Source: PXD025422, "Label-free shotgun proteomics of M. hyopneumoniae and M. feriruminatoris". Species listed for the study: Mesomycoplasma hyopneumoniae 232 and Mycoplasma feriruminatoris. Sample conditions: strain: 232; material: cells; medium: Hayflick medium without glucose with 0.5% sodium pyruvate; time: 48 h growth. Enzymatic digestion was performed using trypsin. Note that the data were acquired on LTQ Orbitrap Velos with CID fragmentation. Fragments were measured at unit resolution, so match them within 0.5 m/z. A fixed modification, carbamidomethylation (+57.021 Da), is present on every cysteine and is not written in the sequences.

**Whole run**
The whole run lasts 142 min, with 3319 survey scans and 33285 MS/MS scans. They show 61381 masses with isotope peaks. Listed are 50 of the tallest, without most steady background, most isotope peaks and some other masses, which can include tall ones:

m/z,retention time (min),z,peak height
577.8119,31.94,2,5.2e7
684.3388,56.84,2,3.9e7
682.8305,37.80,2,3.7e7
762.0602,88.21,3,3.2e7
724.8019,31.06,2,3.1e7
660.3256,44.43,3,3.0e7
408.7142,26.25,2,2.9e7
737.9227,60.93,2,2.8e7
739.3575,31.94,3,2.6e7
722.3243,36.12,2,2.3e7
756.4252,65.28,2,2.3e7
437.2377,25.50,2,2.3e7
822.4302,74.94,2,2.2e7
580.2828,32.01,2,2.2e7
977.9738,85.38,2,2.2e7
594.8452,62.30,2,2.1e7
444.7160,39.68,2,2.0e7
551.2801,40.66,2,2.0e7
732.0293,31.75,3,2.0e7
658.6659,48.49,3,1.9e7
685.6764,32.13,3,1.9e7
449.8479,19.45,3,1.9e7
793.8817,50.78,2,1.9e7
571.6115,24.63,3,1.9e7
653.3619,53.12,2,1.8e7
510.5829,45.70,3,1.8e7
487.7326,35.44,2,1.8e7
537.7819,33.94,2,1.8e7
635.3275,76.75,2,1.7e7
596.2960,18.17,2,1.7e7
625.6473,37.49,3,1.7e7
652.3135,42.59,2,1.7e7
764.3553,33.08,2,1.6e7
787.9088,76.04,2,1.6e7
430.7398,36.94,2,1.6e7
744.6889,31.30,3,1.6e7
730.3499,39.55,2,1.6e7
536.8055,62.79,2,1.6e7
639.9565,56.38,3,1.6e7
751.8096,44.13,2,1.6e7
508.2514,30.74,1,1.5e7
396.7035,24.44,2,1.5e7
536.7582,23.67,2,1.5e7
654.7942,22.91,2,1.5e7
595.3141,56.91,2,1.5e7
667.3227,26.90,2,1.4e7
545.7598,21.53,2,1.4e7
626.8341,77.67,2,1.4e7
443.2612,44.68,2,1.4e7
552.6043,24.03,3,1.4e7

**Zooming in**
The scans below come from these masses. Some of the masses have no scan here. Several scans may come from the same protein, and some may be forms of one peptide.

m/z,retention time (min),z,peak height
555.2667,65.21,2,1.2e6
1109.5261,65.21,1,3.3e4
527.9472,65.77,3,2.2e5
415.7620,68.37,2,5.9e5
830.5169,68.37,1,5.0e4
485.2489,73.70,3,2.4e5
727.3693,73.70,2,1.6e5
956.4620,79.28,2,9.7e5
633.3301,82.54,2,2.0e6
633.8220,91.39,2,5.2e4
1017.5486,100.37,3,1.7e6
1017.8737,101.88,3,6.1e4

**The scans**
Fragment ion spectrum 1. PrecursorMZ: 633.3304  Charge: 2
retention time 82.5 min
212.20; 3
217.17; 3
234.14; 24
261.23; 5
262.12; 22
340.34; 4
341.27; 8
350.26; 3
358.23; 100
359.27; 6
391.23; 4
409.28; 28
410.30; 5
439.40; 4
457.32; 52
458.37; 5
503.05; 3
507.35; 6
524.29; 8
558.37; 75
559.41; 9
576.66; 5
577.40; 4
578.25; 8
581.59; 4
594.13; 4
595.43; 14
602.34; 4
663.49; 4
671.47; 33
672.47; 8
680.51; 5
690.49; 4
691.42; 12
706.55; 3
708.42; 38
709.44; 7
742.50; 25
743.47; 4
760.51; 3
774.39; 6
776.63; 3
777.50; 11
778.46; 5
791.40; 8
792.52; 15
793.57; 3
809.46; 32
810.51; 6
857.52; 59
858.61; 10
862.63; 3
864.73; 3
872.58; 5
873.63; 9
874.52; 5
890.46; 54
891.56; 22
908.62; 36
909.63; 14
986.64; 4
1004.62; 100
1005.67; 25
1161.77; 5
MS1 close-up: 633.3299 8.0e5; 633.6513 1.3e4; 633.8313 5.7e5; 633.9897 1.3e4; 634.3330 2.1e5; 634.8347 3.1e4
Suggested sequence: NFFDAITVPNK (prob. 0.99)
Peak assignments:
- 1004.62: y9
- 358.23: y3
- 558.37: y5
- 857.52: y8
- 890.46: b8-H2O
- 457.32: y4
- 708.42: b6
- 908.62: b8
- 671.47: y6
- 809.46: b7
- 409.28: b3
- 1005.67: y9 M+1
- 742.50: y7
- 234.14: a2
- 891.56: b8-H2O M+1
- 262.12: b2
- 792.52: b7-NH3
- 595.43: b5
- 909.63: b8 M+1
- 691.42: b6-NH3
- 858.61: y8 M+1
- 559.41: y5 M+1
- 578.25: b5-NH3
- 672.47: y6 M+1
- 524.29: b4
- 341.27: y3-NH3
- 791.40: b7-H2O
- 709.44: b6 M+1
- 810.51: b7 M+1
- 507.35: b4-NH3
- 359.27: y3 M+1
- 458.37: y4 M+1
- 410.30: b3 M+1
- 261.23: y2
- 743.47: y7 M+1
- 340.34: y3-H2O
- 439.40: y4-H2O
- 986.64: y9-H2O
- 391.23: b3-H2O
- 690.49: b6-H2O
- 577.40: b5-H2O
- 793.57: b7-NH3 M+1

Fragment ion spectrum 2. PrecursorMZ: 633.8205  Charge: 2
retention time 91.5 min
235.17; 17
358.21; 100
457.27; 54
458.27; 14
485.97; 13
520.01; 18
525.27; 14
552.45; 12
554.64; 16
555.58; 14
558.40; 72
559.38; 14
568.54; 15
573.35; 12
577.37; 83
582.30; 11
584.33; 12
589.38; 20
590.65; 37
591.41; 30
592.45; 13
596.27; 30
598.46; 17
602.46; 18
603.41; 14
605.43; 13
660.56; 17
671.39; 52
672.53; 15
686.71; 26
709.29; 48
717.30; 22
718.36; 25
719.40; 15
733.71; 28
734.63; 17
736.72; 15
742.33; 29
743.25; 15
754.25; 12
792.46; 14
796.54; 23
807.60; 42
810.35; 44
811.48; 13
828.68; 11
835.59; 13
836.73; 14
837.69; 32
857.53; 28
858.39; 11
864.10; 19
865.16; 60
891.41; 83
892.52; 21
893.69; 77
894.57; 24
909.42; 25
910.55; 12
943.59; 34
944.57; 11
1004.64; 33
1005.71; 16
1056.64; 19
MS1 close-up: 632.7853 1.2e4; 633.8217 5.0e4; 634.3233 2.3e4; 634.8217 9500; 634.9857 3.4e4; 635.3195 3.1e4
Relative to scan 1, the neutral mass is about 0.98 Da heavier. The peaks in common include scan 1's y3, y4, y5, y6, y7, y8 and y9.
Suggested sequence: N[+0.9840]FFDAITVPNK (prob. 0.95)
Peak assignments:
- 358.21: y3
- 891.41: b8-H2O
- 558.40: y5
- 457.27: y4
- 671.39: y6
- 709.29: b6
- 810.35: b7
- 1004.64: y9
- 596.27: b5
- 742.33: y7
- 857.53: y8
- 909.42: b8
- 892.52: b8-H2O M+1
- 235.17: a2
- 1005.71: y9 M+1
- 743.25: y7 M+1
- 672.53: y6 M+1
- 458.27: y4 M+1
- 559.38: y5 M+1
- 525.27: b4
- 811.48: b7 M+1
- 910.55: b8 M+1
- 858.39: y8 M+1

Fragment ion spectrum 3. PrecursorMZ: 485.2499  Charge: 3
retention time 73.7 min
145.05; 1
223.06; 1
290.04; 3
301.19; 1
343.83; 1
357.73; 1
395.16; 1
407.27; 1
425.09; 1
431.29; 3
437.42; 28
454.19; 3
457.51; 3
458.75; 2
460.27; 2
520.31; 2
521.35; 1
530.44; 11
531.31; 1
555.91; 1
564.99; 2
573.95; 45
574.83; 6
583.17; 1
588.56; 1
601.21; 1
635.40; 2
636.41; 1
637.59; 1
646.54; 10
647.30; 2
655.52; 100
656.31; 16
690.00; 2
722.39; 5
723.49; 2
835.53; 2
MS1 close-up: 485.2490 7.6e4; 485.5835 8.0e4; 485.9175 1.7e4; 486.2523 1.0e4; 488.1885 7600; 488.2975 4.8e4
Suggested sequence: GSYSSHLSDLFIK (prob. 0.99)
Peak assignments:
- 655.52: y11++
- 573.95: y10++
- 437.42: y11+++
- 530.44: y9++
- 646.54: y11-H2O++
- 722.39: y6
- 290.04: b3-H2O
- 454.19: a5
- 564.99: y10-H2O++
- 520.31: y4
- 723.49: y6 M+1
- 835.53: y7

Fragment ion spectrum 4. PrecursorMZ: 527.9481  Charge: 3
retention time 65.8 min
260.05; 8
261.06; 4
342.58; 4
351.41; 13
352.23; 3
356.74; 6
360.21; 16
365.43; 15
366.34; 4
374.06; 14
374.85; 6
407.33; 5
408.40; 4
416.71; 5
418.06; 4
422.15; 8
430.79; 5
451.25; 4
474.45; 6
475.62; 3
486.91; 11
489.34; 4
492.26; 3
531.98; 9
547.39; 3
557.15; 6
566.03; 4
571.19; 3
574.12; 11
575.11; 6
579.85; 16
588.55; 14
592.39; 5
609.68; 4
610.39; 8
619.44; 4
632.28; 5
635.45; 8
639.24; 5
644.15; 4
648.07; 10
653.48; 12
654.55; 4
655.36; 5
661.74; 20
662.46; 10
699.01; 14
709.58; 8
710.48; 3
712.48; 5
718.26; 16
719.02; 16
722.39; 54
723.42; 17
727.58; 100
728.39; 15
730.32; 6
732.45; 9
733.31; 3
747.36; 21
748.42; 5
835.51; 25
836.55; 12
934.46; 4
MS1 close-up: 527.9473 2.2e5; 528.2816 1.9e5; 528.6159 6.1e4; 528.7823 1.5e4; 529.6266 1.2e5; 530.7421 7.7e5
Compared with scan 3, the neutral mass is about 128.09 Da heavier. Shared peaks include that scan's y6, y7, y10++ and y11++.
Suggested sequence: KGSYSSHLSDLFIK (prob. 0.99)
Peak assignments:
- 727.58: y13++
- 722.39: y6
- 835.51: y7
- 747.36: b7
- 661.74: b12++
- 723.42: y6 M+1
- 718.26: b13++ or y13-H2O++
- 365.43: b7-H2O++
- 699.01: y12++
- 588.55: b11++
- 374.06: b7++
- 836.55: y7 M+1
- 486.91: y8++
- 574.12: y10++
- 531.98: b10++
- 709.58: b13-H2O++
- 260.05: y2
- 610.39: b6
- 635.45: y5
- 474.45: b9++
- 748.42: b7 M+1
- 430.79: b8++
- 655.36: y11++
- 407.33: y3

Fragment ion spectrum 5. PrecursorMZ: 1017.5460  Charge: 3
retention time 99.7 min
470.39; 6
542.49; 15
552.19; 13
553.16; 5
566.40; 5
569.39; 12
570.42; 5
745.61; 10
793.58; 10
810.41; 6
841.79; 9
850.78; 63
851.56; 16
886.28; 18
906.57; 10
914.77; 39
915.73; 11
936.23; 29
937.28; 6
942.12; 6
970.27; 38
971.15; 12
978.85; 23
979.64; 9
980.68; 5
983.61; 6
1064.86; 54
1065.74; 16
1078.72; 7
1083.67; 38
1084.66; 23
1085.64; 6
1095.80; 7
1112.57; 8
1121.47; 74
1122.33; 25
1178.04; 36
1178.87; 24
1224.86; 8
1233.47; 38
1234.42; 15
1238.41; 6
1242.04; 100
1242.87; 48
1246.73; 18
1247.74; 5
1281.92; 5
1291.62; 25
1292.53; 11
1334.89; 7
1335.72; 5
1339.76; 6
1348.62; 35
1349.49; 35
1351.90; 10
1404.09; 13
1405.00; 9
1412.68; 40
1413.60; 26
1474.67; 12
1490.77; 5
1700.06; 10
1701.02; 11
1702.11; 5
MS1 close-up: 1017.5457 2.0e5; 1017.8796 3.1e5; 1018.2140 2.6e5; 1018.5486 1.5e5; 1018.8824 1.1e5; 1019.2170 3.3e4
Suggested sequence: NIQNVQILTAQGAPLGWYPFGNHSALIK (prob. 0.99)
Peak assignments:
- 1242.04: y23++
- 1121.47: y21++
- 850.78: y15++
- 1064.86: y20++
- 1412.68: y26++
- 914.77: y17++
- 1083.67: y10
- 1178.04: y22++
- 1348.62: y25++
- 1291.62: y24++
- 978.85: y18++
- 1084.66: y10 M+1
- 1246.73: y11
- 886.28: y16++
- 542.49: y10++
- 552.19: b5-NH3
- 569.39: b5
- 1701.02: y15 M+1
- 1351.90: b13
- 1700.06: y15
- 906.57: b8-NH3
- 745.61: y13++
- 841.79: y15-H2O++ or y15-NH3++
- 1078.72: b10-NH3
- 1095.80: b10
- 810.41: b7
- 942.12: y26+++
- 470.39: b4
- 1247.74: y11 M+1
- 553.16: b5-NH3 M+1
- 570.42: b5 M+1

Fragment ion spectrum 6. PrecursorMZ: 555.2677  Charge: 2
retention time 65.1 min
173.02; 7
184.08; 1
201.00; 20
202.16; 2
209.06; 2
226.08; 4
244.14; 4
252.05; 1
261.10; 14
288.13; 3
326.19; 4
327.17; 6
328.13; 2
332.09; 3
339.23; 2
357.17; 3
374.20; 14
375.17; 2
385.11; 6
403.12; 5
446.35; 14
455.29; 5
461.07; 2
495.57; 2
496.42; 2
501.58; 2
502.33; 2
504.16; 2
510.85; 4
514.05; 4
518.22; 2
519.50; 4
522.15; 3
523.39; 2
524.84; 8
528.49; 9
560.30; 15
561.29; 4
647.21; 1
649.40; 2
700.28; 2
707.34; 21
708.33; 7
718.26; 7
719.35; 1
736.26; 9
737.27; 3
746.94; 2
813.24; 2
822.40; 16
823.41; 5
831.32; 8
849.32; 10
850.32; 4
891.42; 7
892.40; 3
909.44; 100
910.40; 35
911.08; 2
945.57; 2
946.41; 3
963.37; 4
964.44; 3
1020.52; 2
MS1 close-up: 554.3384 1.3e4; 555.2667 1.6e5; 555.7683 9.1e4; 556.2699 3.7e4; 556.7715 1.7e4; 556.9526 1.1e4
Suggested sequence: AESDFWINK (prob. 0.99)
Peak assignments:
- 909.44: y7
- 910.40: y7 M+1
- 707.34: y5
- 201.00: b2
- 822.40: y6
- 560.30: y4
- 374.20: y3
- 446.35: y7-H2O++
- 261.10: y2
- 849.32: b7
- 736.26: b6
- 831.32: b7-H2O
- 891.42: y7-H2O
- 718.26: b6-H2O
- 173.02: a2
- 385.11: b4-H2O
- 403.12: b4
- 823.41: y6 M+1
- 455.29: y7++
- 850.32: b7 M+1
- 963.37: b8
- 561.29: y4 M+1
- 244.14: y2-NH3
- 522.15: a5
- 288.13: b3
- 946.41: b8-NH3
- 964.44: b8 M+1
- 357.17: y3-NH3
- 737.27: b6 M+1
- 719.35: b6-H2O M+1

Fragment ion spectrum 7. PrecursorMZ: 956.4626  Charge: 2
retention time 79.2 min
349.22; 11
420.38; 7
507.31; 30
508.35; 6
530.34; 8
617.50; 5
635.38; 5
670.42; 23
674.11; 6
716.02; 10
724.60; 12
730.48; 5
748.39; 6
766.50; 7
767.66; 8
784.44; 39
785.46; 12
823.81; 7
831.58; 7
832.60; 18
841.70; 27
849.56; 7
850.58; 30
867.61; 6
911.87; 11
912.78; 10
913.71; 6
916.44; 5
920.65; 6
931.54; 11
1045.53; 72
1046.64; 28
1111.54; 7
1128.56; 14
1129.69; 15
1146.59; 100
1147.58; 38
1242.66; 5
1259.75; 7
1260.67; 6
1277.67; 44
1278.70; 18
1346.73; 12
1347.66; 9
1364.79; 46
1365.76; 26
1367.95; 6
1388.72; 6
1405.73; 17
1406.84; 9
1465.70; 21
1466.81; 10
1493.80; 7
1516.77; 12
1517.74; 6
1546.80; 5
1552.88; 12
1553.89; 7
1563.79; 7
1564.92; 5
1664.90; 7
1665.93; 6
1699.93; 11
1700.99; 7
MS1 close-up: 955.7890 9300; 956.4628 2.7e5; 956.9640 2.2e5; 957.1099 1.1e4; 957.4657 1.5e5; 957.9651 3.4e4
Suggested sequence: IVFSTSMTNFNYSATTK (prob. 0.99)
Peak assignments:
- 1146.59: y10
- 1045.53: y9
- 1364.79: y12
- 1277.67: y11
- 784.44: y7
- 1147.58: y10 M+1
- 507.31: y5
- 850.58: y15++
- 1046.64: y9 M+1
- 1365.76: y12 M+1
- 670.42: y6
- 1465.70: y13
- 1278.70: y11 M+1
- 1405.73: b12
- 1128.56: b10
- 1552.88: y14
- 724.60: y13-H2O++
- 785.46: y7 M+1
- 1346.73: y12-H2O
- 349.22: y3
- 1699.93: y15
- 931.54: y8
- 1466.81: y13 M+1
- 1406.84: b12 M+1
- 530.34: b5-H2O
- 849.56: b8-H2O
- 1664.90: b15
- 1259.75: y11-H2O
- 1111.54: b10-NH3
- 420.38: y4
- 1553.89: y14 M+1
- 1563.79: b14
- 1700.99: y15 M+1
- 748.39: b7-H2O
- 508.35: y5 M+1
- 867.61: b8
- 1665.93: b15 M+1
- 1388.72: b12-NH3
- 617.50: b6-H2O
- 1242.66: b11
- 635.38: b6
- 1564.92: b14 M+1
- 1546.80: b14-NH3

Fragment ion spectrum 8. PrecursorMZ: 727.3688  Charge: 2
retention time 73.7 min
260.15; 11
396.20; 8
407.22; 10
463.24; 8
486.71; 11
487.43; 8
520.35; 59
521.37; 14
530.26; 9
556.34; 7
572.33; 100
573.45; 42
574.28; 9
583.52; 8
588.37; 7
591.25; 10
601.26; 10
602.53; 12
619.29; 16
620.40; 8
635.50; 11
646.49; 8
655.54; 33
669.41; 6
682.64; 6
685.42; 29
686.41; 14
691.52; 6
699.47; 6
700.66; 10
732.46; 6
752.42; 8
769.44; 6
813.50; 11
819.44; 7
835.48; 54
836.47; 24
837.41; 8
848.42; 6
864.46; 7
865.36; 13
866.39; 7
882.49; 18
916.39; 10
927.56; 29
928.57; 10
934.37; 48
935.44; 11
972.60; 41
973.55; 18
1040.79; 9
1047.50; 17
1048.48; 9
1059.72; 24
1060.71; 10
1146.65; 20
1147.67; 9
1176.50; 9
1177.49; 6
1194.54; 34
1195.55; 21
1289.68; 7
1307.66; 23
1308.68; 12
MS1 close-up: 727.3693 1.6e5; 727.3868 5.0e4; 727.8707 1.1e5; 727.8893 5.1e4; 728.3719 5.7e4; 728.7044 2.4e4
The same neutral mass as scan 3, in a different charge state and at about the same time. Shared peaks include that scan's y4, y7, y9++ and y11++.
Suggested sequence: GSYSSHLSDLFIK (prob. 0.99)
Peak assignments:
- 520.35: y4
- 835.48: y7
- 934.37: b9
- 972.60: y8
- 1194.54: b11
- 655.54: y11++
- 1059.72: y9
- 836.47: y7 M+1
- 1307.66: b12
- 1195.55: b11 M+1
- 1146.65: y10
- 973.55: y8 M+1
- 1047.50: b10
- 619.29: b6
- 521.37: y4 M+1
- 1308.68: b12 M+1
- 935.44: b9 M+1
- 260.15: y2
- 486.71: y8++
- 635.50: y5
- 591.25: a6
- 916.39: b9-H2O
- 407.22: y3
- 1060.71: y9 M+1
- 601.26: b6-H2O
- 1176.50: b11-H2O
- 1147.67: y10 M+1
- 1048.48: b10 M+1
- 530.26: y9++
- 646.49: y11-H2O++
- 620.40: b6 M+1
- 1289.68: b12-H2O
- 819.44: b8
- 1177.49: b11-H2O M+1
- 732.46: b7

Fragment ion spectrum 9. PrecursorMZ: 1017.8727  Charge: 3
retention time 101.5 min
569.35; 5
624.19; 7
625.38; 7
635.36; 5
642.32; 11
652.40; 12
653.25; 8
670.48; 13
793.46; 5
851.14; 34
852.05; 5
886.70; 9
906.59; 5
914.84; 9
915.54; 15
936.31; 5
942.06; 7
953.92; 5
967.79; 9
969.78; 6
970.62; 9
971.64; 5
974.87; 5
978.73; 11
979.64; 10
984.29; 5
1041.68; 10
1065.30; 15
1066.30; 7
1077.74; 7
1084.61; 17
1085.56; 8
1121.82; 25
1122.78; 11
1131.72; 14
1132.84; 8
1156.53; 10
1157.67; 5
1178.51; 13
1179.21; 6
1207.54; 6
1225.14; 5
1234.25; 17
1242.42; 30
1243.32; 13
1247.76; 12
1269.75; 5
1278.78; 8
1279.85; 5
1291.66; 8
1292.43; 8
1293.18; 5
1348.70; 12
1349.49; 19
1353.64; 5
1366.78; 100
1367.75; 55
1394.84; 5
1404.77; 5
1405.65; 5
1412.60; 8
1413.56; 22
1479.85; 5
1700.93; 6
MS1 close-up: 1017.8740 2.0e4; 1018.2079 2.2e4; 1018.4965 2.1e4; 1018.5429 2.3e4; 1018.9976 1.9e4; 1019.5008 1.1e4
Relative to scan 5, this peptide measures about 0.98 Da heavier. Recurring here: scan 5's y17++, y20++, y21++, y22++, y23++, y24++, y25++ and y26++.
Suggested sequence: NIQNVQILTAQGAPLGWYPFGN[+0.9840]HSALIK (prob. 0.75)
Peak assignments:
- 851.14: y15++
- 1242.42: y23++
- 1121.82: y21++
- 1084.61: y10
- 1065.30: y20++
- 1178.51: y22++
- 1247.76: y11
- 1348.70: y25++
- 886.70: y16++
- 914.84: y17++
- 1085.56: y10 M+1
- 1412.60: y26++
- 1291.66: y24++
- 1077.74: b10-H2O
- 1700.93: y15
- 569.35: b5

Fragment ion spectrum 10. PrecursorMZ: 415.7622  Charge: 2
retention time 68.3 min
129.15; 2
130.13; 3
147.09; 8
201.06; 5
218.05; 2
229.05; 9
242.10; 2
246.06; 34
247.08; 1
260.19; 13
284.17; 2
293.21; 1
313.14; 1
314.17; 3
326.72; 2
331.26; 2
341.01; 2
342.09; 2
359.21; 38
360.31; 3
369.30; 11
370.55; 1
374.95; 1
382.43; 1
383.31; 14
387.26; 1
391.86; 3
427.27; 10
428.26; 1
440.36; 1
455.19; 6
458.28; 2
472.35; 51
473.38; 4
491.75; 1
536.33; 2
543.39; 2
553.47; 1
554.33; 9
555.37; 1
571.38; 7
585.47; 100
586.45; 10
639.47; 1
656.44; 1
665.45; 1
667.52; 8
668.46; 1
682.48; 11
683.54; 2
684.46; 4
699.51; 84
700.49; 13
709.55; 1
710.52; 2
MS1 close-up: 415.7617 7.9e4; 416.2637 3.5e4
Suggested sequence: MNILVIK (prob. 0.99)
Peak assignments:
- 585.47: y5
- 699.51: y6
- 472.35: y4
- 359.21: b3 or y3
- 246.06: b2
- 260.19: y2
- 700.49: y6 M+1
- 682.48: y6-NH3
- 586.45: y5 M+1
- 229.05: b2-NH3
- 554.33: b5-NH3
- 667.52: b6-NH3
- 147.09: y1
- 571.38: b5
- 455.19: b4-NH3
- 473.38: y4 M+1
- 684.46: b6
- 130.13: y1-NH3
- 331.26: a3
- 342.09: b3-NH3
- 683.54: y6-NH3 M+1
- 555.37: b5-NH3 M+1
- 668.46: b6-NH3 M+1

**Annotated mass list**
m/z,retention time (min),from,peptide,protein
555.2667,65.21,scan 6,AESDFWINK,azoR
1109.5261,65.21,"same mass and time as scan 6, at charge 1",AESDFWINK,azoR
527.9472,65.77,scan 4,KGSYSSHLSDLFIK,azoR
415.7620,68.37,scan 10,MNILVIK,azoR
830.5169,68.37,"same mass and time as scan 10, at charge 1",MNILVIK,azoR
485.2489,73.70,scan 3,GSYSSHLSDLFIK,azoR
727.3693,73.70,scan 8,GSYSSHLSDLFIK,azoR
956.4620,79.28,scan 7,IVFSTSMTNFNYSATTK,azoR
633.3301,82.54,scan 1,NFFDAITVPNK,azoR
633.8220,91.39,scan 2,N[+0.9840]FFDAITVPNK,azoR
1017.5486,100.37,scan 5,NIQNVQILTAQGAPLGWYPFGNHSALIK,azoR
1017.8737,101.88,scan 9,NIQNVQILTAQGAPLGWYPFGN[+0.9840]HSALIK (uncertain),"azoR, if the peptide is right"

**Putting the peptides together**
- Scans 1, 2, 3, 4, 5, 6, 7, 8 and 10: 7 peptides of FMN-dependent NADH:quinone oxidoreductase (azoR, Q600K1, Mesomycoplasma hyopneumoniae). These scans cover residues 1-7, 14-27, 67-75, 82-109 and 126-153 of its 201 residues. Scan 9 may belong here too.